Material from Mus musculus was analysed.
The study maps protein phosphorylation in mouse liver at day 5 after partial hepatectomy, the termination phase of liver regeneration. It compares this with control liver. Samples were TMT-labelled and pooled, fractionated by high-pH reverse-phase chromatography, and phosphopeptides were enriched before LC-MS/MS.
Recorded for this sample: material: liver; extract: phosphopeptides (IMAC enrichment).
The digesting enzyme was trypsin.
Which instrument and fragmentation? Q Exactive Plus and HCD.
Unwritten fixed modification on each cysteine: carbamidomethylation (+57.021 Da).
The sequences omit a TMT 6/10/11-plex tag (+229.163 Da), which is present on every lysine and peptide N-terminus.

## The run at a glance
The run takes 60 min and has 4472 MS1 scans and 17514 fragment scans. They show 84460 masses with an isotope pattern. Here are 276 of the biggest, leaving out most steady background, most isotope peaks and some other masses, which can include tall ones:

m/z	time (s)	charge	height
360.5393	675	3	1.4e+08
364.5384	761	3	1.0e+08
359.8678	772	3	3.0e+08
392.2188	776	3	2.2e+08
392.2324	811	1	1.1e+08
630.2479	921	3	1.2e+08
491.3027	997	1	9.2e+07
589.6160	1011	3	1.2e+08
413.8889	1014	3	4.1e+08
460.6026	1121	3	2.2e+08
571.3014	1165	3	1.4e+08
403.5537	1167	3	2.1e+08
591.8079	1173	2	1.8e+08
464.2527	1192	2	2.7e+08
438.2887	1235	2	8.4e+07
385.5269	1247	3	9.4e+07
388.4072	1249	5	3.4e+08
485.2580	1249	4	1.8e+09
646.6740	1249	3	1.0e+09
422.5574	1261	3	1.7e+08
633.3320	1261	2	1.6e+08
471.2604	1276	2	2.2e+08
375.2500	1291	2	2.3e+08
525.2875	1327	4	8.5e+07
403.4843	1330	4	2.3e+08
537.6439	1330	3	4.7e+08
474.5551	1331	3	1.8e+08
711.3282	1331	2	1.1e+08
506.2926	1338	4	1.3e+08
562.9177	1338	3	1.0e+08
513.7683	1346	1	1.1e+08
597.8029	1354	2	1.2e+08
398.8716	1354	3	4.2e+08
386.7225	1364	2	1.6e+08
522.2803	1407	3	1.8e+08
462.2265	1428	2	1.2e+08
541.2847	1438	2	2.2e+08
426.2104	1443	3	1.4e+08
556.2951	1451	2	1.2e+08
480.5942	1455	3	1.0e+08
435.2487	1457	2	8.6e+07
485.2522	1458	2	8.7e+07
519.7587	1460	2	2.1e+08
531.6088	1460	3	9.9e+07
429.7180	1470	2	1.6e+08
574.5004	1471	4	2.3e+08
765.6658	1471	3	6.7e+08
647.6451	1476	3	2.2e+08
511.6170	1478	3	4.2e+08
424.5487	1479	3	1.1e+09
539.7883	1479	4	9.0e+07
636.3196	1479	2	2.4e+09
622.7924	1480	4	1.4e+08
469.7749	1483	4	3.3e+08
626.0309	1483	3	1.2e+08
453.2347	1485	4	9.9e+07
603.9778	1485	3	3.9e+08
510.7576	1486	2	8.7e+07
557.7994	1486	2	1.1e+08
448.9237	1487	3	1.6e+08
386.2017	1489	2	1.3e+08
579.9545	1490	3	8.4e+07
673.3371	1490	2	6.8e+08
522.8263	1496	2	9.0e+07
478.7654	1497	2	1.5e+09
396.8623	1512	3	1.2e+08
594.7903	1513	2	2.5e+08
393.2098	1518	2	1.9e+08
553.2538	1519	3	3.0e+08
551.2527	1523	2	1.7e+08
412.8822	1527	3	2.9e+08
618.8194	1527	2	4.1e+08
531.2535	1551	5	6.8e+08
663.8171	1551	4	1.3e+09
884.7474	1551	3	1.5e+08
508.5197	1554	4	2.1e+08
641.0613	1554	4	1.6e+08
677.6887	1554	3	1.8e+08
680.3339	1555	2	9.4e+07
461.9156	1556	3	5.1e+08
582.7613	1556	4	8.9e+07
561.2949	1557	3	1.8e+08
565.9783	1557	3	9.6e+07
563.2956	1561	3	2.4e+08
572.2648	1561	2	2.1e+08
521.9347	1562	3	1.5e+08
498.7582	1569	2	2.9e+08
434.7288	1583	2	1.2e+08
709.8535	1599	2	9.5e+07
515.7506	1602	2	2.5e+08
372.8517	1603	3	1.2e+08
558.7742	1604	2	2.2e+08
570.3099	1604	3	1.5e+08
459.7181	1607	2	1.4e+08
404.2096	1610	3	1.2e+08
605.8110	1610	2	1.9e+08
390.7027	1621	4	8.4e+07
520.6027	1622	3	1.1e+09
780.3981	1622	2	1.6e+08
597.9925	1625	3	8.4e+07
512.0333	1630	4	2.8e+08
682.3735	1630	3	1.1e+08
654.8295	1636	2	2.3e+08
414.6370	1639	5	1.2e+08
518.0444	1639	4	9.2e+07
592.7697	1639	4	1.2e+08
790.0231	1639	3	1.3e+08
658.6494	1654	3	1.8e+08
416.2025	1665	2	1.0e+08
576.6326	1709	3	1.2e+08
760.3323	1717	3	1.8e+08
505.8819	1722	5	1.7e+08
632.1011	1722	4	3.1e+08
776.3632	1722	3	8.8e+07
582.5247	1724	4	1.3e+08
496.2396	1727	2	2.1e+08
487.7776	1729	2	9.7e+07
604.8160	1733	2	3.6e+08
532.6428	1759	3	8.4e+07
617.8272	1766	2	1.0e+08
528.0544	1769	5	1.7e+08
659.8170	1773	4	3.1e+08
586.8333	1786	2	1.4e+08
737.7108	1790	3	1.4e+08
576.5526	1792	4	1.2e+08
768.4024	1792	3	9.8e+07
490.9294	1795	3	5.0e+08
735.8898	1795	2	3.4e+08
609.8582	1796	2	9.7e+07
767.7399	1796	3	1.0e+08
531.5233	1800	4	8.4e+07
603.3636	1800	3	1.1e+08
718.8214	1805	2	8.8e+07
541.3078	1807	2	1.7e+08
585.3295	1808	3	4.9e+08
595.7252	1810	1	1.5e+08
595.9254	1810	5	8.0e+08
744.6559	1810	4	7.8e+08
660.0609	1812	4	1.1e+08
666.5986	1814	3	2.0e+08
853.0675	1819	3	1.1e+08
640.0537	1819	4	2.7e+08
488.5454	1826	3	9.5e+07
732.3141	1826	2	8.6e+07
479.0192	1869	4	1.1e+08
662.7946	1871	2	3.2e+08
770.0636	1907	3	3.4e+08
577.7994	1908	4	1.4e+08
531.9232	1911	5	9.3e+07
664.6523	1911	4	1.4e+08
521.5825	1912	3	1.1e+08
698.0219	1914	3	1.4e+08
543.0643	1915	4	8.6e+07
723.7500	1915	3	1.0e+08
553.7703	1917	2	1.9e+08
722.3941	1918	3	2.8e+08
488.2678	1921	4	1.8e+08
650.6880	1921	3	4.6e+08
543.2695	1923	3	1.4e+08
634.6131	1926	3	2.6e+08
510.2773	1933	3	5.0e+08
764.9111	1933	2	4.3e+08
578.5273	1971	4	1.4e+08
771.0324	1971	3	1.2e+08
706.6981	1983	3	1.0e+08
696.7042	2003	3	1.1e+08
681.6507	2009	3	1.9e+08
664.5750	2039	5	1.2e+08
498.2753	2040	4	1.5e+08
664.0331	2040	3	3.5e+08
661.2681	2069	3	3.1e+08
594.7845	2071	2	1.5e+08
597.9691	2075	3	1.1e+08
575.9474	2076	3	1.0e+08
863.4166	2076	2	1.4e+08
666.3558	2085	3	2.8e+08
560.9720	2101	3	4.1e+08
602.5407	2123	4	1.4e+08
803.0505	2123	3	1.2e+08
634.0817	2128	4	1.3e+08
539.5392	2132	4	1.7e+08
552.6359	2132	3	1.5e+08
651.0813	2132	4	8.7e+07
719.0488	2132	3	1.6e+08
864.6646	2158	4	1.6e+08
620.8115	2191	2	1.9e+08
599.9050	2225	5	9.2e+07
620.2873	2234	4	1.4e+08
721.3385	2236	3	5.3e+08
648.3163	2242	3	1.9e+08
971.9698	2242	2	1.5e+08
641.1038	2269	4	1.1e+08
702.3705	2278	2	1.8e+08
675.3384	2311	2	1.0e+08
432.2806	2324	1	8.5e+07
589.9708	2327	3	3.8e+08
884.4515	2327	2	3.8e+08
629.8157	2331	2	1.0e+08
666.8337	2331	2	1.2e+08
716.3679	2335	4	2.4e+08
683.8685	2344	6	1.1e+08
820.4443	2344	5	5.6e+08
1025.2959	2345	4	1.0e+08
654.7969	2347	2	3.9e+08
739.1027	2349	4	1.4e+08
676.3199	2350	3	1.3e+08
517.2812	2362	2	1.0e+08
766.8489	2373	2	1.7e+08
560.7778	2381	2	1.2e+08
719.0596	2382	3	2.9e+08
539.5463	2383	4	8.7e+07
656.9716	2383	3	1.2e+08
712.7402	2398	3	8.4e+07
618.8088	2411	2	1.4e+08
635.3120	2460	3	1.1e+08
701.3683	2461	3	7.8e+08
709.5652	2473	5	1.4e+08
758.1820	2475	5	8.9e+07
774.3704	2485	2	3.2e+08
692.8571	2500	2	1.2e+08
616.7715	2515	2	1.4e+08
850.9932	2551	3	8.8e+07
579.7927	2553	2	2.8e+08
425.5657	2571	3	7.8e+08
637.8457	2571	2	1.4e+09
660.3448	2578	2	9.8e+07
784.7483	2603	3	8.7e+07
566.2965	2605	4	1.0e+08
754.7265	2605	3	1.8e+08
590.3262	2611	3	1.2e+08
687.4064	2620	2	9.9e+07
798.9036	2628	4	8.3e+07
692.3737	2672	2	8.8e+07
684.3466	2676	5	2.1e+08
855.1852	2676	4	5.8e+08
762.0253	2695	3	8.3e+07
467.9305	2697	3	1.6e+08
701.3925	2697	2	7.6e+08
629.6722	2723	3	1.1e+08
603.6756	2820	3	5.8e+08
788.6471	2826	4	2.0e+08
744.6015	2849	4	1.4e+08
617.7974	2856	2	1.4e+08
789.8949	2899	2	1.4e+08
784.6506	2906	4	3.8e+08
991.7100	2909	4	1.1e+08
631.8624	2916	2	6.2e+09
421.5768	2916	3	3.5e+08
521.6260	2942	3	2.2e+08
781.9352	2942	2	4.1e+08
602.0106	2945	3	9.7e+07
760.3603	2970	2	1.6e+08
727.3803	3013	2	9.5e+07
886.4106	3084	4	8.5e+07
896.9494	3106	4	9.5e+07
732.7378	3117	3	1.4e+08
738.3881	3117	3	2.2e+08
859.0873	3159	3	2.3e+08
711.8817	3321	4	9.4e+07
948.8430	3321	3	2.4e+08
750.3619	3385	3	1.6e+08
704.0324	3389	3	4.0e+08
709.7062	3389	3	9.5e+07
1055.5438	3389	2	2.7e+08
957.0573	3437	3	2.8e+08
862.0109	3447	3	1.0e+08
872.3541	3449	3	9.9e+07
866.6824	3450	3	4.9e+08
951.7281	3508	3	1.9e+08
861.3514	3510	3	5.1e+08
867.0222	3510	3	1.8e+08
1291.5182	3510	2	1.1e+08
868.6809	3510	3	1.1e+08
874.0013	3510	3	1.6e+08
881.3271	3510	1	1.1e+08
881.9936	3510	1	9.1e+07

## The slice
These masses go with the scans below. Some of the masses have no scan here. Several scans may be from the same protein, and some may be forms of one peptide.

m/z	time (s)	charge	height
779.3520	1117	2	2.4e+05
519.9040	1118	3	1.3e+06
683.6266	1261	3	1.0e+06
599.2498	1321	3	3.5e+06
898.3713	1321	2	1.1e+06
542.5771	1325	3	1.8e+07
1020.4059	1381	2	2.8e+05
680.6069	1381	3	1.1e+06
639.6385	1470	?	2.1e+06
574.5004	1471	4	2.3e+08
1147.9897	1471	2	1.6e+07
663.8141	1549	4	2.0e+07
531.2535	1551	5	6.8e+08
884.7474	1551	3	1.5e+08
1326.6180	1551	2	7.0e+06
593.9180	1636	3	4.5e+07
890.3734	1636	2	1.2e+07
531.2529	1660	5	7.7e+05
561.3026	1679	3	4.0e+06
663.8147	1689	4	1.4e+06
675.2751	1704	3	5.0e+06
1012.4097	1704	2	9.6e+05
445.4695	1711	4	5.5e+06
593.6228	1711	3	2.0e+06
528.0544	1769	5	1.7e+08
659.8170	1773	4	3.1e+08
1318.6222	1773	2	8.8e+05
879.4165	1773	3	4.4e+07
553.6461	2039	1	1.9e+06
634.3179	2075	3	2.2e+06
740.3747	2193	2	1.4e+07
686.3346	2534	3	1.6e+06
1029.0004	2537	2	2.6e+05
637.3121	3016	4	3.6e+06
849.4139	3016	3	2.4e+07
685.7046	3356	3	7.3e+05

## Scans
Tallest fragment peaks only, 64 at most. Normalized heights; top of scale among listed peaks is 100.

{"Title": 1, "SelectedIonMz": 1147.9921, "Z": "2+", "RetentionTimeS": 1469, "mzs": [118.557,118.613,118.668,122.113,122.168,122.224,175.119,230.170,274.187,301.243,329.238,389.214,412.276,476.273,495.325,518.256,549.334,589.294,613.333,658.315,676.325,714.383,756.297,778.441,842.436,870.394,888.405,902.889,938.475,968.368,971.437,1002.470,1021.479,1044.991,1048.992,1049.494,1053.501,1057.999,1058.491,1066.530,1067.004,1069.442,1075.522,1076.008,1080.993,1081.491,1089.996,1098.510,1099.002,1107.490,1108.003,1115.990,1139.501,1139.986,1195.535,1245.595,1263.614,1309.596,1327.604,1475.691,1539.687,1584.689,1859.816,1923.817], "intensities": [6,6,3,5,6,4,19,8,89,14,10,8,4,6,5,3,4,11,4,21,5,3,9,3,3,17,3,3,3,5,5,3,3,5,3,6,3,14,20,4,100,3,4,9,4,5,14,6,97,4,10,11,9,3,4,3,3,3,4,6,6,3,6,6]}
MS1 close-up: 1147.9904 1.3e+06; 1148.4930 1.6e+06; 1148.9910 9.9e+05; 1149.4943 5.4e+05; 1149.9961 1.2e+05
Fragment annotation:
175.12 y1+ +R
274.19 y2+ +V
389.21 y3+ +D
518.26 y4+ +E
589.29 y5+ +A
756.30 y6+ +S(ph)
968.37 y8+ +PD
329.24 b1+ +V
476.27 b2+ +M(ox)
613.33 b3+ +H
714.38 b4+ +T
842.44 b5+ +Q
1002.47 b6+ +C
1327.60 b9+ +HST
1539.69 b11+ +PD
658.32 y6-H3PO4+
870.39 y8-H3PO4+
971.44 y9-H3PO4+
1195.54 y11-H3PO4+
412.28 b2-CH4SO+
549.33 b3-CH4SO+
778.44 b5-CH4SO+
938.48 b6-CH4SO+
1263.61 b9-CH4SO+
1309.60 b9-H2O+
1475.69 b11-CH4SO+
1923.82 b15-H3PO4+
301.24 a1+
1099.00 prec-H3PO4++
1115.99 prec-CH4SO++
230.17 cleaved tag
First choice: VM(ox)HTQCHSTPDS(ph)AEDVR - almost certain, 99%
Source protein: Alpha-2-HS-glycoprotein (Ahsg, P29699)

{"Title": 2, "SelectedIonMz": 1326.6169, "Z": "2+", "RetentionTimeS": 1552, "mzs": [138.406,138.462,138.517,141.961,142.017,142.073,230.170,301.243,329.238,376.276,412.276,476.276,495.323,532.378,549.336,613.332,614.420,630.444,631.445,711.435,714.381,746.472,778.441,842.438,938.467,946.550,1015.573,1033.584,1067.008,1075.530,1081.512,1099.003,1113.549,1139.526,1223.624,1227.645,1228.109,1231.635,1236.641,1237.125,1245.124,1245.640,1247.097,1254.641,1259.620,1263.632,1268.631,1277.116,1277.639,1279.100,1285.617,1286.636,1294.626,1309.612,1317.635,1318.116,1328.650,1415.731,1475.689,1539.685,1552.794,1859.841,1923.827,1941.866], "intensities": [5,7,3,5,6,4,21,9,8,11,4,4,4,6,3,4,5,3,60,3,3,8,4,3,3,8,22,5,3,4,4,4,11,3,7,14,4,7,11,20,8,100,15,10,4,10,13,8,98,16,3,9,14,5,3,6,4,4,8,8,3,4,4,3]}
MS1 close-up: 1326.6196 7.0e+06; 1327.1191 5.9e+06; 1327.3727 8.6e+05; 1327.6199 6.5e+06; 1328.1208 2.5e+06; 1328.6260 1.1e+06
Compared with scan 1, this peptide measures about 357.25 Da heavier. Shared peaks include scan 1's b1+, b2+, b3+, b4+, b5+ and b11+. Moved by the same mass: that scan's y1+ to 532.38 (y2+ here), y2+ to 631.45 (y3+ here), y3+ to 746.47 (y4+ here), y5+ to 946.55 (y6+ here), y6+ to 1113.55 (y7+ here).
Fragment annotation:
376.28 y1+ +K
532.38 y2+ +R
631.45 y3+ +V
746.47 y4+ +D
946.55 y6+ +AE
1113.55 y7+ +S(ph)
329.24 b1+ +V
476.28 b2+ +M(ox)
613.33 b3+ +H
714.38 b4+ +T
842.44 b5+ +Q
1139.53 b7+ +CH
1539.69 b11+
614.42 y3-NH3+
1015.57 y7-H3PO4+
1227.65 y9-H3PO4+
1415.73 y11-H3PO4+
1552.79 y12-H3PO4+
412.28 b2-CH4SO+
549.34 b3-CH4SO+
778.44 b5-CH4SO+
938.47 b6-CH4SO+
1075.53 b7-CH4SO+
1475.69 b11-CH4SO+
1923.83 b15-H3PO4+
301.24 a1+
1277.64 prec-H3PO4++
1294.63 prec-CH4SO++
1318.12 prec-NH3++
230.17 cleaved tag
First choice: VM(ox)HTQCHSTPDS(ph)AEDVRK - almost certain, 99%
Source protein: Alpha-2-HS-glycoprotein (Ahsg, P29699)

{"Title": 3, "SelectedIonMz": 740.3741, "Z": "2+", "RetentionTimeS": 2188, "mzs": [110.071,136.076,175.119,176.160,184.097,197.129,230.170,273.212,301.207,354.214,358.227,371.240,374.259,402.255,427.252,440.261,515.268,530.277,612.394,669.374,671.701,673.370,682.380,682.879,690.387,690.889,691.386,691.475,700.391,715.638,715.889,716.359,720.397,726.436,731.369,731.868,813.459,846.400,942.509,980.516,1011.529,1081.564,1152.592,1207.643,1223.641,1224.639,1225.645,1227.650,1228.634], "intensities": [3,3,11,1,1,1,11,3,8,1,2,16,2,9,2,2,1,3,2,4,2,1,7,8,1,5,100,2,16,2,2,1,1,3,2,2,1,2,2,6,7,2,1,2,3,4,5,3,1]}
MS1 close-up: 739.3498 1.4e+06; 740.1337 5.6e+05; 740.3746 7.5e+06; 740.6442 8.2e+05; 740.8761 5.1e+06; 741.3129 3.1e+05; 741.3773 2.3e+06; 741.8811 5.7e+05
Fragment annotation:
175.12 y1+ +R
371.24 y3+ +PV
301.21 b1+ +A
402.26 b2+ +T
612.39 b4+ +PL
726.44 b5+ +N
942.51 b7+ +SE
354.21 y3-NH3+
440.26 y4-H3PO4+
980.52 y9-H3PO4+
1081.56 y10-H3PO4+
1011.53 b8-H3PO4+
1207.64 b10-H3PO4+
273.21 a1+
374.26 a2+
691.39 prec-H3PO4++
731.37 prec-H2O++
731.87 prec-NH3++
197.13 int(PV)
230.17 cleaved tag
First choice: ATPLNSES(ph)PVR - almost certain, 99%
Source protein: C2 domain-containing protein 2 (C2cd2, E9Q3C1)

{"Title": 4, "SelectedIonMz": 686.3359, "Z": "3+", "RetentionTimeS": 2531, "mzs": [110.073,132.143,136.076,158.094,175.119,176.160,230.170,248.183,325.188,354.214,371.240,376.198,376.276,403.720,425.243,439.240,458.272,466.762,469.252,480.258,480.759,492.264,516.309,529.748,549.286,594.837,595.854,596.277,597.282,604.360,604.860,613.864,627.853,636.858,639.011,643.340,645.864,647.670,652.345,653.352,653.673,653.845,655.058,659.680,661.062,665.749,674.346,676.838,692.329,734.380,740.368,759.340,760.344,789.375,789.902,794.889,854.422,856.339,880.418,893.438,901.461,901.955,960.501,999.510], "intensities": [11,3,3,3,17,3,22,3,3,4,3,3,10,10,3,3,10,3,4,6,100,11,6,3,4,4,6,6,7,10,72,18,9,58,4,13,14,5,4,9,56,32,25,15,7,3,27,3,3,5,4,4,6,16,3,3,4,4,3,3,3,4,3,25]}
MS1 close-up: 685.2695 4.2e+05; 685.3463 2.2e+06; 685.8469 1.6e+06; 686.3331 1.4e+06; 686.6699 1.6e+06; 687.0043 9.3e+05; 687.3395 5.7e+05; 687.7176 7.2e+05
Fragment annotation:
175.12 y1+ +R
371.24 y3+ +PV
458.27 y4+ +S
674.35 y6+ +SE
789.38 y7+ +N(deam)
999.51 y9+ +PL
492.26 b2+ +FD
403.72 b5++ +TGR
439.24 b6++ +A
529.75 b7++ +T(ph)
692.33 b10++ +PLN(deam)
158.09 y1-NH3+
354.21 y3-NH3+
734.38 y14-H3PO4++
960.50 b7-H3PO4+
480.76 b7-H3PO4++
643.34 b10-H3PO4++
794.89 b13-H3PO4++
653.67 prec-H3PO4+++
230.17 cleaved tag
First choice: FDTGRAT(ph)PLN(deam)SESPVR - highly likely, 90%
Source protein: C2 domain-containing protein 2 (C2cd2, E9Q3C1)

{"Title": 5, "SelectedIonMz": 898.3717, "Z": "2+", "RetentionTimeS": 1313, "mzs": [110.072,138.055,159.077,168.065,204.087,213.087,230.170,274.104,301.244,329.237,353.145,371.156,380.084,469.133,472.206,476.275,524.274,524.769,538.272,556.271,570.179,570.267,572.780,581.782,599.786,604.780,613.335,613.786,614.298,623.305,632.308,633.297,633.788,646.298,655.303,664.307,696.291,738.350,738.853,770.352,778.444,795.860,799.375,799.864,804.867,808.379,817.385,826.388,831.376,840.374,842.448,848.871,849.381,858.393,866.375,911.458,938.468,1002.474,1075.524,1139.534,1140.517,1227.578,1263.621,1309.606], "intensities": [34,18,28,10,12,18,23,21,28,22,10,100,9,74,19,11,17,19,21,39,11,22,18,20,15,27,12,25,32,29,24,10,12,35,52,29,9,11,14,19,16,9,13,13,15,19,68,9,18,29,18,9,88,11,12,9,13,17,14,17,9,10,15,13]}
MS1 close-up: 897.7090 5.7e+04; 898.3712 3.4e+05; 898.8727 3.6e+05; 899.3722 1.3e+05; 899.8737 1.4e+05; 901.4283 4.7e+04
Against scan 1, the neutral mass is about 499.24 Da lighter. Shared peaks include scan 1's b1+, b2+, b3+, b5+ and b6+. Moved by the same mass: scan 1's y8+ to 469.13 (y4+ here).
Fragment annotation:
469.13 y4+
570.18 y5+ +T
329.24 b1+ +V
476.28 b2+ +M(ox)
613.34 b3+ +H
842.45 b5+ +TQ
1002.47 b6+ +C
1139.53 b7+ +H
570.27 b7++
613.79 b8++ +S
664.31 b9++ +T
770.35 b11++ +PD
159.08 y2-H3PO4+
274.10 y3-H3PO4+
371.16 y4-H3PO4+
472.21 y5-H3PO4+
696.29 y7-H3PO4+
778.44 b5-CH4SO+
938.47 b6-CH4SO+
604.78 b8-H2O++
1263.62 b9-CH4SO+
1309.61 b9-H2O+
655.30 b9-H2O++
804.87 b12-H3PO4++
301.24 a1+
849.38 prec-H3PO4++
866.38 prec-CH4SO++
213.09 int(PD)
380.08 int(PDS(ph))
110.07 H immonium
230.17 cleaved tag
First choice: VM(ox)HTQCHSTPDS(ph)A - almost certain, 99%
Source protein: Alpha-2-HS-glycoprotein (Ahsg, P29699)

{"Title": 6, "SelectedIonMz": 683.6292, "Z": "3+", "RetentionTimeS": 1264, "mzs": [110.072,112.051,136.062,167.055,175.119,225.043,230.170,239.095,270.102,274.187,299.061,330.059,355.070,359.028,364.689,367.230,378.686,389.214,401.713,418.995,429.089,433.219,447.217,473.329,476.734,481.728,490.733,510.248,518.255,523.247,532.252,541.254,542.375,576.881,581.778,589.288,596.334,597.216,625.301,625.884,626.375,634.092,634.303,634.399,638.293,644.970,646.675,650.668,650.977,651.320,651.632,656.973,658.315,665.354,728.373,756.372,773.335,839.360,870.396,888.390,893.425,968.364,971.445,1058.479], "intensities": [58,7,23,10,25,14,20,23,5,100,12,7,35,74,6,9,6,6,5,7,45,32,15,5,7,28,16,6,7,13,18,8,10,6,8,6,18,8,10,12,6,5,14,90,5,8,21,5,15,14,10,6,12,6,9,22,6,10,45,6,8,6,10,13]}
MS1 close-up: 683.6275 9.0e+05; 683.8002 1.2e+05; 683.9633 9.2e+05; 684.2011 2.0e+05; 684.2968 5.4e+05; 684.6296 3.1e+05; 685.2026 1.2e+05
Against scan 1, this peptide measures about 246.10 Da lighter. Recurring here: scan 1's y1+, y2+, y3+, y4+, y5+ and y8+. Shifted by that mass: scan 1's b3+ to 367.23 (b1+ here), b5+ to 596.33 (b3+ here), b6+ to 756.37 (b4+ here).
Fragment annotation:
175.12 y1+ +R
274.19 y2+ +V
389.21 y3+ +D
518.26 y4+ +E
589.29 y5+ +A
968.36 y8+ +PDS(ph)
367.23 b1+ +H
596.33 b3+ +TQ
756.37 b4+ +C
378.69 b4++
893.43 b5+ +H
447.22 b5++
490.73 b6++ +S
541.25 b7++ +T
658.32 y6-H3PO4+
773.34 y7-H3PO4+
870.40 y8-H3PO4+
971.45 y9-H3PO4+
1058.48 y10-H3PO4+
481.73 b6-H2O++
532.25 b7-H2O++
638.29 b9-H2O++
839.36 b13-H3PO4++
728.37 a4+
650.98 prec-H3PO4+++
110.07 H immonium
230.17 cleaved tag
First choice: HTQCHSTPDS(ph)AEDVR - highly likely, 95%
Source protein: Alpha-2-HS-glycoprotein (Ahsg, P29699)

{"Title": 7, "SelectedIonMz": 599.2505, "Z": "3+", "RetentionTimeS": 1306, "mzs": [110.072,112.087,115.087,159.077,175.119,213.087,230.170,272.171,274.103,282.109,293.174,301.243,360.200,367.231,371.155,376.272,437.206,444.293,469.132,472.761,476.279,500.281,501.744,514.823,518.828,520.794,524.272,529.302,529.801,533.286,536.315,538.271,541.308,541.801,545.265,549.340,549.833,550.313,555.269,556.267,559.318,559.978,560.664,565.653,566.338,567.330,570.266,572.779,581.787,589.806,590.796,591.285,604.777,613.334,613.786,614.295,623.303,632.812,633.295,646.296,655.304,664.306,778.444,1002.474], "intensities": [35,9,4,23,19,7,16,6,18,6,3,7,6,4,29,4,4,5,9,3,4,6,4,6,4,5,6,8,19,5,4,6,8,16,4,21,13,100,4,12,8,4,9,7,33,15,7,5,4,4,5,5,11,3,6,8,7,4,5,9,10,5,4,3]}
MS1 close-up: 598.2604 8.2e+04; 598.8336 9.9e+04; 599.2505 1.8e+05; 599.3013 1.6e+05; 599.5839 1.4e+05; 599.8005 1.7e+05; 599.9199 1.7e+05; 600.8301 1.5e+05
The same neutral mass as scan 5, at another charge and at about the same time. Recurring here: that scan's b2+, b3+, b6+, b7++, b8++, b9++ and y4+.
Fragment annotation:
469.13 y4+
476.28 b2+ +VM(ox)
613.33 b3+ +H
1002.47 b6+ +TQC
501.74 b6++
570.27 b7++ +H
613.79 b8++ +S
664.31 b9++ +T
159.08 y2-H3PO4+
274.10 y3-H3PO4+
371.16 y4-H3PO4+
549.34 b3-CH4SO+
778.44 b5-CH4SO+
604.78 b8-H2O++
655.30 b9-H2O++
301.24 a1+
110.07 H immonium
230.17 cleaved tag
First choice: VM(ox)HTQCHSTPDS(ph)A - highly likely, 95%
Source protein: Alpha-2-HS-glycoprotein (Ahsg, P29699)

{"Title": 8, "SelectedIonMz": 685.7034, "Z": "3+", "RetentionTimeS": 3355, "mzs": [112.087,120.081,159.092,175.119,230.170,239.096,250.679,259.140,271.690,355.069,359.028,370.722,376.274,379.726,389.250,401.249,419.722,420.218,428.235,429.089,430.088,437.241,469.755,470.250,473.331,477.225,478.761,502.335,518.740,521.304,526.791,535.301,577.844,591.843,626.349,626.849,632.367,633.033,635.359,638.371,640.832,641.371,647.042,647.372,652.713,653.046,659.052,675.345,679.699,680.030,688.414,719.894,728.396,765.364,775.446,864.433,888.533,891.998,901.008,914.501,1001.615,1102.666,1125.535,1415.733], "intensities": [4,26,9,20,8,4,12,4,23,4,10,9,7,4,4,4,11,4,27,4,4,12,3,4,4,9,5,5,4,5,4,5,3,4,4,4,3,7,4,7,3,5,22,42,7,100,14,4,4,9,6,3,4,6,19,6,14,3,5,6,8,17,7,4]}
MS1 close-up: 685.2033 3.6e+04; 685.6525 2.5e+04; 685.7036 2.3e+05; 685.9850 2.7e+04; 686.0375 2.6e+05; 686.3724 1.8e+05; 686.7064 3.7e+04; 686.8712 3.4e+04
Fragment annotation:
175.12 y1+ +R
389.25 y3+ +LT
502.34 y4+ +I
688.41 y5+ +W
775.45 y6+ +S
888.53 y7+ +L
1001.62 y8+ +L
1102.67 y9+ +T
271.69 b2++ +RR
477.23 b5++ +ES(ph)D
640.83 b8++ +TLL
259.14 y2-NH3+
370.72 b4-H3PO4++
428.24 b5-H3PO4++
478.76 b6-H3PO4++
518.74 b6-H2O++
535.30 b7-H3PO4++
591.84 b8-H3PO4++
635.36 b9-H3PO4++
675.35 b9-H2O++
728.40 b10-H3PO4++
653.05 prec-H3PO4+++
679.70 prec-H2O+++
680.03 prec-NH3+++
112.09 R-NH3 immonium
159.09 W immonium
230.17 cleaved tag
First choice: RRES(ph)DTLLSWILTR - almost certain, 99%
Source protein: C2 domain-containing protein 2 (C2cd2, E9Q3C1)

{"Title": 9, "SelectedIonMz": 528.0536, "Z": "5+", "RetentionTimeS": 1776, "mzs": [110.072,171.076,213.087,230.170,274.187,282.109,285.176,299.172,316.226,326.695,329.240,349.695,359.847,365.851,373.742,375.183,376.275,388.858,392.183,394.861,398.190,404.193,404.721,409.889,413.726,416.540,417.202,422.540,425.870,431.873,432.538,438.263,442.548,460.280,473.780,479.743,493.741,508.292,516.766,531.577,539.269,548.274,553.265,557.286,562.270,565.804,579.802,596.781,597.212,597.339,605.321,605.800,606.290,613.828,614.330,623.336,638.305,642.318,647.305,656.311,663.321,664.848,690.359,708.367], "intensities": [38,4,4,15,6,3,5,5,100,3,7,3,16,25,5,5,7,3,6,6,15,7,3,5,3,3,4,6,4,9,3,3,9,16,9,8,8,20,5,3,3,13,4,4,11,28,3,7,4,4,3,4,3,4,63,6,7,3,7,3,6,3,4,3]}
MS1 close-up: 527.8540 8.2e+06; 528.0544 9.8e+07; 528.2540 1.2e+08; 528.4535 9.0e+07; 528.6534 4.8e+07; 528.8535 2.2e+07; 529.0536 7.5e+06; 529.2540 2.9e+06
Relative to scan 2, the neutral mass is about 15.99 Da lighter. Shared peaks include that scan's b1+ and y1+. Shifted by that mass: that scan's b2+ to 460.28, b3+ to 597.34.
Fragment annotation:
376.28 y1+ +K
316.23 y3++ +VR
373.74 y4++ +D
438.26 y5++ +E
473.78 y6++ +A
557.29 y7++ +S(ph)
663.32 y9++ +PD
442.55 y9+++
329.24 b1+ +V
460.28 b2+ +M
597.34 b3+ +H
299.17 b3++
349.70 b4++ +T
413.73 b5++ +Q
493.74 b6++ +C
562.27 b7++ +H
375.18 b7+++
404.19 b8+++ +S
656.31 b9++ +T
508.29 y7-H3PO4++
548.27 y7-H2O++
565.80 y8-H3PO4++
614.33 y9-H3PO4++
664.85 y10-H3PO4++
708.37 y11-H3PO4++
404.72 b5-H2O++
553.27 b7-H2O++
596.78 b8-H2O++
647.31 b9-H2O++
213.09 int(PD)
110.07 H immonium
230.17 cleaved tag
First choice: VMHTQCHSTPDS(ph)AEDVRK - highly likely, 95%
Source protein: Alpha-2-HS-glycoprotein (Ahsg, P29699)

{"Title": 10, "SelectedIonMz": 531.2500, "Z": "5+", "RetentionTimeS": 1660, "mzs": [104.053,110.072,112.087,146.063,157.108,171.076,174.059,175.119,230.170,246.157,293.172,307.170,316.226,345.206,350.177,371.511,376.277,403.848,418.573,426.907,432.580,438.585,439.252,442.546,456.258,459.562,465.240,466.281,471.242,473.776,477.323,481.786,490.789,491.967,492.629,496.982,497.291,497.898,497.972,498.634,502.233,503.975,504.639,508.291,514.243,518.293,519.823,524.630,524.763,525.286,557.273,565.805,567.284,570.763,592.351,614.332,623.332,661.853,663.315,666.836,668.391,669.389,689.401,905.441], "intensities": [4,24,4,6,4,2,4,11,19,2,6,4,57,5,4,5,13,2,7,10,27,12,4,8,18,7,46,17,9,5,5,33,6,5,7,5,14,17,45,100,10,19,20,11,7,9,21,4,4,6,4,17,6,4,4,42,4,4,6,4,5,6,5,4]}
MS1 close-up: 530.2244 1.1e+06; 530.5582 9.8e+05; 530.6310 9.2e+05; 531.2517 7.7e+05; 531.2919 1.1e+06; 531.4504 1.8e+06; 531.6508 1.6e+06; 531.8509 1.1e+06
Relative to scan 9, the neutral mass is about 15.98 Da heavier. Shared peaks include scan 9's y1+, y3++, y6++, y7++, y9++ and y9+++. Moved by the same mass, divided by the ion's charge: that scan's b3++ to 307.17.
Fragment annotation:
376.28 y1+ +K
316.23 y3++ +VR
473.78 y6++ +AED
557.27 y7++ +S(ph)
663.32 y9++ +PD
442.55 y9+++
307.17 b3++ +VM(ox)H
508.29 y7-H3PO4++
565.81 y8-H3PO4++
614.33 y9-H3PO4++
104.05 M immonium
110.07 H immonium
112.09 R-NH3 immonium
230.17 cleaved tag
First choice: VM(ox)HTQCHSTPDS(ph)AEDVRK - highly likely, 85%
Source protein: Alpha-2-HS-glycoprotein (Ahsg, P29699)

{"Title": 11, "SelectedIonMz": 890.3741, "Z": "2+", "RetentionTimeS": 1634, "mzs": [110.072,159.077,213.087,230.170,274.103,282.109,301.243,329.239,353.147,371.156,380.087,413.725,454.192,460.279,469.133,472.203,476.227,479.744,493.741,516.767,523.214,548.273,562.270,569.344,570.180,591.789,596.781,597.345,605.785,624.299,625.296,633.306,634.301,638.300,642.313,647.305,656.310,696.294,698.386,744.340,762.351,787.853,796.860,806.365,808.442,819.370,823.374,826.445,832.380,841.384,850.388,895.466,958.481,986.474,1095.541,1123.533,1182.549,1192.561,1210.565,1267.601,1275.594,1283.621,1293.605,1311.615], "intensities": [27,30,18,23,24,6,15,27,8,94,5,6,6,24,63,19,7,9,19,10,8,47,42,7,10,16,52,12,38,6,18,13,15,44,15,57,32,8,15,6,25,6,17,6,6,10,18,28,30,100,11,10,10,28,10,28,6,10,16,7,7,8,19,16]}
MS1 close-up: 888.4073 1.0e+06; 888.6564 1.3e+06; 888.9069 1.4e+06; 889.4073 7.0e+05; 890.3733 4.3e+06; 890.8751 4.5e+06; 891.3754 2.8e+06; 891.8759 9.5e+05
Relative to scan 5, this peptide measures about 16.00 Da lighter. Recurring here: scan 5's b1+, y4+ and y5+. Moved by the same mass, divided by the ion's charge: scan 5's b2+ to 460.28, b5+ to 826.45, b6+ to 986.47, b7+ to 1123.53, b7++ to 562.27.
Fragment annotation:
469.13 y4+
570.18 y5+ +T
329.24 b1+ +V
460.28 b2+ +M
698.39 b4+ +HT
826.45 b5+ +Q
986.47 b6+ +C
493.74 b6++
1123.53 b7+ +H
562.27 b7++
1210.57 b8+ +S
605.79 b8++
1311.62 b9+ +T
656.31 b9++
762.35 b11++ +PD
159.08 y2-H3PO4+
274.10 y3-H3PO4+
371.16 y4-H3PO4+
472.20 y5-H3PO4+
696.29 y7-H3PO4+
1192.56 b8-H2O+
596.78 b8-H2O++
1293.61 b9-H2O+
647.31 b9-H2O++
796.86 b12-H3PO4++
301.24 a1+
569.34 a3+
958.48 a6+
1095.54 a7+
1283.62 a9+
841.38 prec-H3PO4++
213.09 int(PD)
380.09 int(PDS(ph))
110.07 H immonium
230.17 cleaved tag
First choice: VMHTQCHSTPDS(ph)A - almost certain, 99%
Source protein: Alpha-2-HS-glycoprotein (Ahsg, P29699)

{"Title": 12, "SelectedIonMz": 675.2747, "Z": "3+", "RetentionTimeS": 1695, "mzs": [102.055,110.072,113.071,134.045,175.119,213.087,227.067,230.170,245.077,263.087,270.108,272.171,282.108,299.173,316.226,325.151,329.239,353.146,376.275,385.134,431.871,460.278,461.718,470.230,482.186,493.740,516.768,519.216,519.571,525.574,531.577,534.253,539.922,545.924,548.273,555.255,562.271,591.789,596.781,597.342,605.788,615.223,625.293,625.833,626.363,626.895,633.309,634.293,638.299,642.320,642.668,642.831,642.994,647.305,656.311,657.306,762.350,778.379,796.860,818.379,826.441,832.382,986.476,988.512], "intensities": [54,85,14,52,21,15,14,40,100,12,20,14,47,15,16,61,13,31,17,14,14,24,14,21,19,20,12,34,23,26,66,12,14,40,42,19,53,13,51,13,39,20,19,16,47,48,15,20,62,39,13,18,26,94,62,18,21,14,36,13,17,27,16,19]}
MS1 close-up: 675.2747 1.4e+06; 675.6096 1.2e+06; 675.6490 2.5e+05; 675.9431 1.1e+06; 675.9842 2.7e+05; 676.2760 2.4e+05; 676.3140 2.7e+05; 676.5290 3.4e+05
Compared with scan 11, the neutral mass is about 244.07 Da heavier. Recurring here: that scan's b2+, b5+, b6+, b6++, b7++, b8++, b9++ and b11++.
Fragment annotation:
134.05 y1+ +D
263.09 y2+ +E
329.24 b1+ +V
460.28 b2+ +M
597.34 b3+ +H
299.17 b3++
826.44 b5+ +TQ
986.48 b6+ +C
493.74 b6++
562.27 b7++ +H
605.79 b8++ +S
656.31 b9++ +T
762.35 b11++ +PD
245.08 y2-H2O+
615.22 y6-H3PO4+
596.78 b8-H2O++
647.31 b9-H2O++
796.86 b12-H3PO4++
832.38 b13-H3PO4++
213.09 int(PD)
102.06 E immonium
110.07 H immonium
230.17 cleaved tag
First choice: VMHTQCHSTPDS(ph)AED - highly likely, 90% / VMHTQCHST(ph)PDSAED - less likely, 5%
Too few site-determining ions to place the modification firmly.
Source protein: Alpha-2-HS-glycoprotein (Ahsg, P29699)

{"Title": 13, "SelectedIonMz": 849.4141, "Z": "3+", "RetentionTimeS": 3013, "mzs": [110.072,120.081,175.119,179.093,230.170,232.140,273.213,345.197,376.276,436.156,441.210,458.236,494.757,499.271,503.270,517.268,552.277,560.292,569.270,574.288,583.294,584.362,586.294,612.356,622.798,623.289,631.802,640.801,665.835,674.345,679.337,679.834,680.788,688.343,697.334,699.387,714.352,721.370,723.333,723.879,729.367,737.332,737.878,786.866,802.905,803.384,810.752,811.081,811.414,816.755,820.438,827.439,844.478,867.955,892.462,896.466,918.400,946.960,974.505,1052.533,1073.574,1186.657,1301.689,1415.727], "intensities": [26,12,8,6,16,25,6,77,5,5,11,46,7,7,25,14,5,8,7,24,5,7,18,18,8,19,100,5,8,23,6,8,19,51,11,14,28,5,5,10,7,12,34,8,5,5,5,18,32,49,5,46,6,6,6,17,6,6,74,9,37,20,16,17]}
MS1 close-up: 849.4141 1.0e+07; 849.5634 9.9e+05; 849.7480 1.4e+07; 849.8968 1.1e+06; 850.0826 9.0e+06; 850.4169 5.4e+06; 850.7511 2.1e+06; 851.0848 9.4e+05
Fragment annotation:
175.12 y1+ +R
232.14 y2+ +G
458.24 y4+ +PE
586.29 y5+ +Q
714.35 y6+ +Q
974.51 y8+ +FL
1073.57 y9+ +V
1186.66 y10+ +L
1301.69 y11+ +D
1415.73 y12+ +N
345.20 b1+ +D
499.27 b3+ +PG
612.36 b4+ +L
699.39 b5+ +S
827.44 b6+ +Q
680.79 b10++
737.33 b11++ +L
786.87 b12++ +V
441.21 y4-NH3+
569.27 y5-NH3+
1052.53 y19-H3PO4++
896.47 b7-H3PO4+
517.27 b8-H3PO4++
574.29 b9-H3PO4++
631.80 b10-H3PO4++
688.34 b11-H3PO4++
737.88 b12-H3PO4++
811.41 b13-H3PO4++
867.96 b14-H3PO4++
584.36 a4+
816.76 prec-H3PO4+++
110.07 H immonium
120.08 F immonium
230.17 cleaved tag
First choice: DPGLSQS(ph)HNDLVFLQQPEGR - highly likely, 95%
Source protein: C2 domain-containing protein 2 (C2cd2, E9Q3C1)

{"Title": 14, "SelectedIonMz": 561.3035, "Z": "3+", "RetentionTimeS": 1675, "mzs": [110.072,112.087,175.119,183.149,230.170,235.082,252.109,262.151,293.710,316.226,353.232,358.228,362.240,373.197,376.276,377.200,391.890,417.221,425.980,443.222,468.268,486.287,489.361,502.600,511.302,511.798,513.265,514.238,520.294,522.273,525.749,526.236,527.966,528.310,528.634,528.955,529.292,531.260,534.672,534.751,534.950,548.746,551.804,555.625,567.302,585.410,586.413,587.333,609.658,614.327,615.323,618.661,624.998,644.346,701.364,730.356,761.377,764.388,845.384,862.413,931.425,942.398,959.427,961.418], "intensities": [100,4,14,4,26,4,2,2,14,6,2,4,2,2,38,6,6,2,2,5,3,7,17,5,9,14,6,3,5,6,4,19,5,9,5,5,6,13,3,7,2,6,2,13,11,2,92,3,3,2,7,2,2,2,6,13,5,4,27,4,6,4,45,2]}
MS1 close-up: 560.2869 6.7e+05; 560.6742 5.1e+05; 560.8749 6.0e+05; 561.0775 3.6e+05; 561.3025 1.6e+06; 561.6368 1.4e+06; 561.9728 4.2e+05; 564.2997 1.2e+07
Fragment annotation:
376.28 y1+ +K
489.36 y2+ +L
586.41 y3+ +P
293.71 y3++
362.24 y4++ +H
358.23 b2+ +GA
486.29 b3+ +Q
730.36 b5+ +ED
845.38 b6+ +D
959.43 b7+ +N
548.75 b8++ +H
942.40 b7-NH3+
555.63 prec-NH3+++
252.11 int(NH)
110.07 H immonium
230.17 cleaved tag
First choice: GAQEDDNHPLK - almost certain, 99%
Source protein: Cytochrome P450 2C54 (Cyp2c54, Q6XVG2)

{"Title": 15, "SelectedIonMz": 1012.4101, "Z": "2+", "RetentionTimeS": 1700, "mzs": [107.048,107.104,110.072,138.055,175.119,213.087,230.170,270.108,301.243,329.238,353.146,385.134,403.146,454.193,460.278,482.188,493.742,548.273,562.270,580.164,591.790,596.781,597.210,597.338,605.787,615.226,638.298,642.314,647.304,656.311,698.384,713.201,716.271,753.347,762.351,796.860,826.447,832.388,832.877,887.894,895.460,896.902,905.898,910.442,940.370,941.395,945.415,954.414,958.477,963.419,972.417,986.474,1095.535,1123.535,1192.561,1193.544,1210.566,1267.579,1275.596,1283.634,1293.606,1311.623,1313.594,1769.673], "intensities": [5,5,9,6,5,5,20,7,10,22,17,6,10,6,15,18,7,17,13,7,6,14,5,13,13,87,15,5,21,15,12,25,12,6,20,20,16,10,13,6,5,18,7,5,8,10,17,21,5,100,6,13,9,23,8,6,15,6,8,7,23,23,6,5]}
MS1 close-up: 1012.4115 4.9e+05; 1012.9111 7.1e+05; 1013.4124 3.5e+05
The same neutral mass as scan 12, at another charge and at about the same time. Shared peaks include scan 12's b2+, b3+, b5+, b6+, b7++, b8++, b9++ and b11++.
Fragment annotation:
713.20 y6+
329.24 b1+ +V
460.28 b2+ +M
597.34 b3+ +H
698.38 b4+ +T
826.45 b5+ +Q
986.47 b6+ +C
1123.54 b7+ +H
562.27 b7++
1210.57 b8+ +S
605.79 b8++
1311.62 b9+ +T
656.31 b9++
762.35 b11++ +PD
403.15 y4-H3PO4+
615.23 y6-H3PO4+
716.27 y7-H3PO4+
940.37 y9-H3PO4+
1192.56 b8-H2O+
1193.54 b8-NH3+
596.78 b8-H2O++
1293.61 b9-H2O+
647.30 b9-H2O++
753.35 b11-H2O++
796.86 b12-H3PO4++
896.90 b14-H3PO4++
301.24 a1+
958.48 a6+
1095.54 a7+
963.42 prec-H3PO4++
213.09 int(PD)
580.16 int(PDS(ph)AE)
110.07 H immonium
230.17 cleaved tag
First choice: VMHTQCHSTPDS(ph)AED - almost certain, 99%
Source protein: Alpha-2-HS-glycoprotein (Ahsg, P29699)

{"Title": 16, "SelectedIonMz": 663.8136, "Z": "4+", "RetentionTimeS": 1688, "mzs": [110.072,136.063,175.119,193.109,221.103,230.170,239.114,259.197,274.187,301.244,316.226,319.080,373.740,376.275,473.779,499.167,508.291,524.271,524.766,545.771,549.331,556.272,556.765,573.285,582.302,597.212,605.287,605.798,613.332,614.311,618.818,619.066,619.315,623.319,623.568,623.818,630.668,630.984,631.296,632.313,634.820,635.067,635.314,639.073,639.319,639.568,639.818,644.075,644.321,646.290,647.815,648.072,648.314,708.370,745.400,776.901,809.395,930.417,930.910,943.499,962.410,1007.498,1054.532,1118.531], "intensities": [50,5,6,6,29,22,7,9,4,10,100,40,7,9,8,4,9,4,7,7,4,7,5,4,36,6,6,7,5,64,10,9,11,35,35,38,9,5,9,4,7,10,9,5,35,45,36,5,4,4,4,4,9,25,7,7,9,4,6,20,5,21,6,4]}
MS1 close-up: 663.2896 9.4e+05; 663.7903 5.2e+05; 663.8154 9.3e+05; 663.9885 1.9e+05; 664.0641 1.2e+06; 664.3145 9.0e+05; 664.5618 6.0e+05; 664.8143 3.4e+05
The same neutral mass as scan 10, at another charge and at about the same time. Recurring here: that scan's y1+, y3++ and y6++.
Fragment annotation:
376.28 y1+ +K
316.23 y3++ +VR
373.74 y4++ +D
473.78 y6++ +AE
613.33 b3+ +VM(ox)H
508.29 y7-H3PO4++
708.37 y11-H3PO4++
776.90 y12-H3PO4++
549.33 b3-CH4SO+
962.41 b15-H3PO4++
301.24 a1+
639.32 prec-H3PO4++++
647.82 prec-CH4SO++++
110.07 H immonium
230.17 cleaved tag
639.57 prec-H3PO4++++ 13C
639.82 prec-H3PO4++++ 13C2
648.07 prec-CH4SO++++ 13C
First choice: VM(ox)HTQCHSTPDS(ph)AEDVRK - more likely than not, 75% / VM(ox)HTQCHST(ph)PDSAEDVRK - less likely, 5% / VM(ox)HTQCHS(ph)TPDSAEDVRK - less likely, 5%
Too few site-determining ions to place the modification firmly.
Source protein: Alpha-2-HS-glycoprotein (Ahsg, P29699)

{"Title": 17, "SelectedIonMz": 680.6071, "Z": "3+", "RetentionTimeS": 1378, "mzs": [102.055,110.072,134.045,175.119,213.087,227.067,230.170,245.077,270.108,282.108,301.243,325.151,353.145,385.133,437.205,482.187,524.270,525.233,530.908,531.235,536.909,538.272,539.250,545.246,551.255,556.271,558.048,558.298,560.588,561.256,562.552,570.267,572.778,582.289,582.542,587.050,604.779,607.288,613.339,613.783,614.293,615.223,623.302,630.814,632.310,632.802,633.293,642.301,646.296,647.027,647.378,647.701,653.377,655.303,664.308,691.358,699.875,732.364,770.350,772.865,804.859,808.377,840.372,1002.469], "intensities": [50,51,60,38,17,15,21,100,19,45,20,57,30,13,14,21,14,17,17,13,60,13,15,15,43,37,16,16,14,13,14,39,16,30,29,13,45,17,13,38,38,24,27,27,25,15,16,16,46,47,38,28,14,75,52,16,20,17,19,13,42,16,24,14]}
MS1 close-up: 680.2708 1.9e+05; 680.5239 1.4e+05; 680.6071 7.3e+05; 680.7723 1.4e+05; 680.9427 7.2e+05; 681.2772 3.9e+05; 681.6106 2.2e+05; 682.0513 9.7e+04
Against scan 15, this peptide measures about 15.99 Da heavier. Moved by the same mass, divided by the ion's charge: scan 15's b3+ to 613.34, b6+ to 1002.47, b7++ to 570.27, b8++ to 613.78, b9++ to 664.31.
Fragment annotation:
134.05 y1+ +D
613.34 b3+ +VM(ox)H
1002.47 b6+ +TQC
570.27 b7++ +H
613.78 b8++ +S
664.31 b9++ +T
770.35 b11++ +PD
245.08 y2-H2O+
615.22 y6-H3PO4+
561.26 b7-H2O++
604.78 b8-H2O++
655.30 b9-H2O++
804.86 b12-H3PO4++
840.37 b13-H3PO4++
301.24 a1+
102.06 E immonium
110.07 H immonium
230.17 cleaved tag
First choice: VM(ox)HTQCHSTPDS(ph)AED - highly likely, 85% / VM(ox)HTQCHST(ph)PDSAED - less likely, 5%
Too few site-determining ions to place the modification firmly.
Source protein: Alpha-2-HS-glycoprotein (Ahsg, P29699)

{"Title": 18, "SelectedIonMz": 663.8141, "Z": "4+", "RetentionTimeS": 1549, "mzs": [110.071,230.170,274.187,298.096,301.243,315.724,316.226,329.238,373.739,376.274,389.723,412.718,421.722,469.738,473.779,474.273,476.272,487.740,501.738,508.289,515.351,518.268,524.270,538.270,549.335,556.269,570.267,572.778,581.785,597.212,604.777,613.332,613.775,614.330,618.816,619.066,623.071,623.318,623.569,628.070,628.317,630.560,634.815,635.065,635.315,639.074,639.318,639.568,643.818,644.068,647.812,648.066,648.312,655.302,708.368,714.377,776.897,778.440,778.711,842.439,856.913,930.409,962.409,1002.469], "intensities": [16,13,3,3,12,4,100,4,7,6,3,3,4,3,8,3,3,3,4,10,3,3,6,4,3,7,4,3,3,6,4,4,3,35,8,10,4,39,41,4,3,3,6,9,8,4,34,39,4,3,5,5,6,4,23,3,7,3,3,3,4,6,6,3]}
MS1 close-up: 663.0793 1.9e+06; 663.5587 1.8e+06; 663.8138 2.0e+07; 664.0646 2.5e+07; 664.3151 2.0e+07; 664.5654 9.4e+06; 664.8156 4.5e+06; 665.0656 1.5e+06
The same neutral mass as scan 2, at another charge and at about the same time. Recurring here: that scan's b1+, b2+, b3+, b4+, b5+ and y1+.
Fragment annotation:
376.27 y1+ +K
316.23 y3++ +VR
373.74 y4++ +D
473.78 y6++ +AE
329.24 b1+ +V
476.27 b2+ +M(ox)
613.33 b3+ +H
714.38 b4+ +T
842.44 b5+ +Q
421.72 b5++
1002.47 b6+ +C
501.74 b6++
570.27 b7++ +H
515.35 y2-NH3+
508.29 y7-H3PO4++
614.33 y9-H3PO4++
708.37 y11-H3PO4++
776.90 y12-H3PO4++
856.91 y13-H3PO4++
549.34 b3-CH4SO+
778.44 b5-CH4SO+
412.72 b5-H2O++
604.78 b8-H2O++
655.30 b9-H2O++
962.41 b15-H3PO4++
301.24 a1+
639.32 prec-H3PO4++++
647.81 prec-CH4SO++++
298.10 int(CH)
110.07 H immonium
230.17 cleaved tag
639.57 prec-H3PO4++++ 13C
648.07 prec-CH4SO++++ 13C
648.31 prec-CH4SO++++ 13C2
First choice: VM(ox)HTQCHSTPDS(ph)AEDVRK - highly likely, 85% / VM(ox)HTQCHS(ph)TPDSAEDVRK - less likely, 10% / VM(ox)HTQCHST(ph)PDSAEDVRK - less likely, 5%
Too few site-determining ions to place the modification firmly.
Source protein: Alpha-2-HS-glycoprotein (Ahsg, P29699)

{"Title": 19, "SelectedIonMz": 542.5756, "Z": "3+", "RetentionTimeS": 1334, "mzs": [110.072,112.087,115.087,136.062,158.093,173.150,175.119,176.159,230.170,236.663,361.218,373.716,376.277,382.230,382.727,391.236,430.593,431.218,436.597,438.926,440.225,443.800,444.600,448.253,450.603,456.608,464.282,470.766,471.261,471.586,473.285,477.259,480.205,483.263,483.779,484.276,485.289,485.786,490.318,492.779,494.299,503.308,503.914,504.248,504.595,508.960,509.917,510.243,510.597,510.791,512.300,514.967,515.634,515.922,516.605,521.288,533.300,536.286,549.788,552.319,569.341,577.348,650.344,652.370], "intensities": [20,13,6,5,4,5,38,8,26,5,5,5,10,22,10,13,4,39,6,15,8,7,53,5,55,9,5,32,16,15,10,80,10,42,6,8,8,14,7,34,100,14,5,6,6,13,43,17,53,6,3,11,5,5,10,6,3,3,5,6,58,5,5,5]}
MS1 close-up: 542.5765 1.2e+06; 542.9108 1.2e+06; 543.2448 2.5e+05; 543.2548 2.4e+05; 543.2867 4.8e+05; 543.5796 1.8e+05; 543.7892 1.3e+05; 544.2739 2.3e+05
Fragment annotation: none
First choice: no reliable match

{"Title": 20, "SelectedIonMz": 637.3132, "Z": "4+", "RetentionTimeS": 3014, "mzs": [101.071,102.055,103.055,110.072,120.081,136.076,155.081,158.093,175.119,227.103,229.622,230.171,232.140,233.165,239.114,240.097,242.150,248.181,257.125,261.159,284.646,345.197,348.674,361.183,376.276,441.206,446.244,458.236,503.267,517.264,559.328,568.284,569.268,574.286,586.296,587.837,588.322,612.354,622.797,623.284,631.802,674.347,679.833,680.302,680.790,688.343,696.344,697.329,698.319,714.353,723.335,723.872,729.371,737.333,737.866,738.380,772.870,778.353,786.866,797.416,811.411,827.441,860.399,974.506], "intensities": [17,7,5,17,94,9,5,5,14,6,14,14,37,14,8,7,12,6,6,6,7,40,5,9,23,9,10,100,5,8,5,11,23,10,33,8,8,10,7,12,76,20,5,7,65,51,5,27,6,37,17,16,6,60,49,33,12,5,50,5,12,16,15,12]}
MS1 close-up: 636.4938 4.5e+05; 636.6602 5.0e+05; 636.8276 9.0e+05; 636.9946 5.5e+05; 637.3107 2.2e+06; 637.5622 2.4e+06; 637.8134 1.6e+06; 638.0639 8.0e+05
The same neutral mass as scan 13, in a different charge state and at about the same time. A modification may sit on another residue here, which would move the fragments between the two sites. Recurring here: that scan's b11++, b12++, y1+, y2+, y4+, y5+, y6+ and y8+.
Fragment annotation:
175.12 y1+ +R
232.14 y2+ +G
361.18 y3+ +E
458.24 y4+ +P
229.62 y4++
586.30 y5+ +Q
714.35 y6+ +Q
827.44 y7+ +L
974.51 y8+ +F
345.20 b1+ +D
612.35 b4+ +PGL
623.28 b9++
680.79 b10++ +D
737.33 b11++ +L
786.87 b12++ +V
860.40 b13++ +F
158.09 y1-NH3+
441.21 y4-NH3+
568.28 y5-H2O+
569.27 y5-NH3+
284.65 y5-H2O++
696.34 y6-H2O+
697.33 y6-NH3+
348.67 y6-H2O++
517.26 b8-H3PO4++
574.29 b9-H3PO4++
631.80 b10-H3PO4++
688.34 b11-H3PO4++
778.35 b12-NH3++
811.41 b13-H3PO4++
155.08 int(PG)
227.10 int(PE)
233.17 int(FL-CO)
242.15 int(LQ)
257.13 int(QQ)
261.16 int(FL)
101.07 Q immonium
102.06 E immonium
110.07 H immonium
120.08 F immonium
230.17 cleaved tag
First choice: DPGLS(ph)QSHNDLVFLQQPEGR - highly likely, 90% / DPGLSQS(ph)HNDLVFLQQPEGR - less likely, 10%
Too few site-determining ions to place the modification firmly.
Source protein: C2 domain-containing protein 2 (C2cd2, E9Q3C1)

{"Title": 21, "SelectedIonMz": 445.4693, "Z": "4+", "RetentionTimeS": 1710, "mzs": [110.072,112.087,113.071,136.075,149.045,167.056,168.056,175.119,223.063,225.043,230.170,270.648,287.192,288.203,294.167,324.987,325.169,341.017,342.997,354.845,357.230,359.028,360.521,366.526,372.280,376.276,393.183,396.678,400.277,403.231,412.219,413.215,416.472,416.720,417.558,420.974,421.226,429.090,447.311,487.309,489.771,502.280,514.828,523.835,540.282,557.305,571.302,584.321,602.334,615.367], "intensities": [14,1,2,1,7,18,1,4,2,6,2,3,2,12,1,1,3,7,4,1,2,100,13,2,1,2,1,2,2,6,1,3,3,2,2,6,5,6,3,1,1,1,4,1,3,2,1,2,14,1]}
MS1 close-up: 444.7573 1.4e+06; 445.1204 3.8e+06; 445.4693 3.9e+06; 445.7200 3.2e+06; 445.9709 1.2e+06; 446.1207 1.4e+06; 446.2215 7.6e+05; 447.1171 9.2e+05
Fragment annotation:
175.12 y1+ +R
288.20 y2+ +L
403.23 y3+ +D
270.65 y4++ +H
393.18 y8+++
287.19 b1+ +G
400.28 b2+ +L
487.31 b3+ +S
602.33 b4+ +D
584.32 b4-H2O+
489.77 b7-H3PO4++
571.30 b8-H3PO4++
372.28 a2+
420.97 prec-H3PO4++++
110.07 H immonium
112.09 R-NH3 immonium
136.08 Y immonium
230.17 cleaved tag
421.23 prec-H3PO4++++ 13C
First choice: GLSDHRT(ph)YHDLR - highly likely, 90%
Source protein: Alpha-2-HS-glycoprotein (Ahsg, P29699)

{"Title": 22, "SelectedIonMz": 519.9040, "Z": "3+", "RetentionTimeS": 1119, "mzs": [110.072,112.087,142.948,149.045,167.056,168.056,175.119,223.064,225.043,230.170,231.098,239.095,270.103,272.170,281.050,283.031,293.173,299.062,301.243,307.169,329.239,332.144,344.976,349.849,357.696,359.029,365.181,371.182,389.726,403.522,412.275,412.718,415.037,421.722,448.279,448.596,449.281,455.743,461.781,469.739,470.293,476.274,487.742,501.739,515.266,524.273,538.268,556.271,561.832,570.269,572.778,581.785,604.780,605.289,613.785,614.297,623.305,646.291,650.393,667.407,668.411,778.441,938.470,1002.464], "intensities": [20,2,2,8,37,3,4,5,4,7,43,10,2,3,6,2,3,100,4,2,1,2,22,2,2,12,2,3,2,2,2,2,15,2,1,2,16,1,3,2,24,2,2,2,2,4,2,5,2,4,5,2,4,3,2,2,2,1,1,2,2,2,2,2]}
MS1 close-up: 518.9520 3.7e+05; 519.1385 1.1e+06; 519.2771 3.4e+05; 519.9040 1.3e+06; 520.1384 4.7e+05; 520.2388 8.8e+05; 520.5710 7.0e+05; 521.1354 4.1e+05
Against scan 5, this peptide measures about 238.04 Da lighter. Recurring here: that scan's b1+, b2+, b6+, b7++ and b8++. Moved by the same mass: that scan's y4+ to 231.10 (y2+ here), y5+ to 332.14 (y3+ here).
Fragment annotation:
231.10 y2+ +PD
332.14 y3+ +T
329.24 b1+ +V
476.27 b2+ +M(ox)
307.17 b3++ +H
357.70 b4++ +T
421.72 b5++ +Q
1002.46 b6+ +C
501.74 b6++
570.27 b7++ +H
613.79 b8++ +S
412.28 b2-CH4SO+
778.44 b5-CH4SO+
412.72 b5-H2O++
938.47 b6-CH4SO+
604.78 b8-H2O++
301.24 a1+
448.28 a2+
110.07 H immonium
230.17 cleaved tag
First choice: VM(ox)HTQCHSTPD - almost certain, 99%
Source protein: Alpha-2-HS-glycoprotein (Ahsg, P29699)

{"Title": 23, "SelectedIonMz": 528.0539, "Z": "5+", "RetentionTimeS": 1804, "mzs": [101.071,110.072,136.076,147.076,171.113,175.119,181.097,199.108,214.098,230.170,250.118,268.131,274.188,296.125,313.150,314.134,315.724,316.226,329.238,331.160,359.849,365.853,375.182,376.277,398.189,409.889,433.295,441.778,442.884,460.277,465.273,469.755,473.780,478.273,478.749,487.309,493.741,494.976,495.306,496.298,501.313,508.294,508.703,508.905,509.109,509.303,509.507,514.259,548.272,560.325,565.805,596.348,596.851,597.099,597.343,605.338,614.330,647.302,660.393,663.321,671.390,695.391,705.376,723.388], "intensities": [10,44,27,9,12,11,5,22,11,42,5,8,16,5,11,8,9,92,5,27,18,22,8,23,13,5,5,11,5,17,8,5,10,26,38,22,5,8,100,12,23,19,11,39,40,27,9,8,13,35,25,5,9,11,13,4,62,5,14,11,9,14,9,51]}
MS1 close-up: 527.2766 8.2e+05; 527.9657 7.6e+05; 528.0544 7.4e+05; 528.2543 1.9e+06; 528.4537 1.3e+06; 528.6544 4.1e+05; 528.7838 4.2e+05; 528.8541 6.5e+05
The same precursor as scan 9 and at about the same time. Shared peaks include that scan's b2+, b3+, b6++, b7+++, y1+, y3++, y6++ and y9++.
Fragment annotation:
376.28 y1+ +K
316.23 y3++ +VR
473.78 y6++ +AED
663.32 y9++ +PDS(ph)
329.24 b1+ +V
460.28 b2+ +M
597.34 b3+ +H
493.74 b6++ +TQC
375.18 b7+++ +H
465.27 y6-NH3++
508.29 y7-H3PO4++
548.27 y7-H2O++
565.81 y8-H3PO4++
614.33 y9-H3PO4++
647.30 b9-H2O++
296.13 int(TPD-H2O)
314.13 int(TPD)
101.07 Q immonium
110.07 H immonium
230.17 cleaved tag
First choice: VMHTQCHSTPDS(ph)AEDVRK - highly likely, 95%
Source protein: Alpha-2-HS-glycoprotein (Ahsg, P29699)

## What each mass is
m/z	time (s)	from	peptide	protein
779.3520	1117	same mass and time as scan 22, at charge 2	VM(ox)HTQCHSTPD	Ahsg
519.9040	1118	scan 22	VM(ox)HTQCHSTPD	Ahsg
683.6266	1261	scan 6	HTQCHSTPDS(ph)AEDVR	Ahsg
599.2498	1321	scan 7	VM(ox)HTQCHSTPDS(ph)A	Ahsg
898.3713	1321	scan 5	VM(ox)HTQCHSTPDS(ph)A	Ahsg
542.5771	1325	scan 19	unknown	-
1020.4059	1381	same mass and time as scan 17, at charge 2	VM(ox)HTQCHSTPDS(ph)AED (site uncertain)	Ahsg
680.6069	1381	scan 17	VM(ox)HTQCHSTPDS(ph)AED (site uncertain)	Ahsg
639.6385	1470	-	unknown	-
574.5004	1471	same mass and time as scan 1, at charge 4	VM(ox)HTQCHSTPDS(ph)AEDVR	Ahsg
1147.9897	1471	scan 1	VM(ox)HTQCHSTPDS(ph)AEDVR	Ahsg
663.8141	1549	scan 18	VM(ox)HTQCHSTPDS(ph)AEDVRK (site uncertain)	Ahsg
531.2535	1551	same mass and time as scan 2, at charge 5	VM(ox)HTQCHSTPDS(ph)AEDVRK	Ahsg
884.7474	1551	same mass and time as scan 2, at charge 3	VM(ox)HTQCHSTPDS(ph)AEDVRK	Ahsg
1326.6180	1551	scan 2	VM(ox)HTQCHSTPDS(ph)AEDVRK	Ahsg
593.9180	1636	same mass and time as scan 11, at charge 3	VMHTQCHSTPDS(ph)A	Ahsg
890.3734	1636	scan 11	VMHTQCHSTPDS(ph)A	Ahsg
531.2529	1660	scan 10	VM(ox)HTQCHSTPDS(ph)AEDVRK	Ahsg
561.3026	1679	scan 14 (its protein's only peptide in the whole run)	GAQEDDNHPLK	Cyp2c54 (rests on one peptide)
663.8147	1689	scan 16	VM(ox)HTQCHSTPDS(ph)AEDVRK (site uncertain)	Ahsg
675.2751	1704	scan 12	VMHTQCHSTPDS(ph)AED (site uncertain)	Ahsg
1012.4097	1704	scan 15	VMHTQCHSTPDS(ph)AED	Ahsg
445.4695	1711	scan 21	GLSDHRT(ph)YHDLR	Ahsg
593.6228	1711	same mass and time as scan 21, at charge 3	GLSDHRT(ph)YHDLR	Ahsg
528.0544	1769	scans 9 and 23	VMHTQCHSTPDS(ph)AEDVRK	Ahsg
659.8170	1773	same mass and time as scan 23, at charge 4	VMHTQCHSTPDS(ph)AEDVRK	Ahsg
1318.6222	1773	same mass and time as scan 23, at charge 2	VMHTQCHSTPDS(ph)AEDVRK	Ahsg
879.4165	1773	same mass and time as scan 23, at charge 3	VMHTQCHSTPDS(ph)AEDVRK	Ahsg
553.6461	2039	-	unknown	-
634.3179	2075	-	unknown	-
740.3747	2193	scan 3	ATPLNSES(ph)PVR	C2cd2
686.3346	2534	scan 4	FDTGRAT(ph)PLN(deam)SESPVR	C2cd2
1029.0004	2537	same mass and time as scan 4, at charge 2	FDTGRAT(ph)PLN(deam)SESPVR	C2cd2
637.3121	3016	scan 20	DPGLS(ph)QSHNDLVFLQQPEGR (site uncertain)	C2cd2
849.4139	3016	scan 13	DPGLSQS(ph)HNDLVFLQQPEGR	C2cd2
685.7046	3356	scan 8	RRES(ph)DTLLSWILTR	C2cd2

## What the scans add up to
- Scans 1, 2, 5, 6, 7, 9, 10, 11, 12, 15, 16, 17, 18, 21, 22 and 23: 7 peptides of Alpha-2-HS-glycoprotein (Ahsg, P29699). These scans cover residues 127-144 and 290-301 of its 345 residues.
- Scans 3, 4, 8, 13 and 20: 4 peptides of C2 domain-containing protein 2 (C2cd2, E9Q3C1). These scans cover residues 51-64, 424-439 and 643-662 of its 696 residues.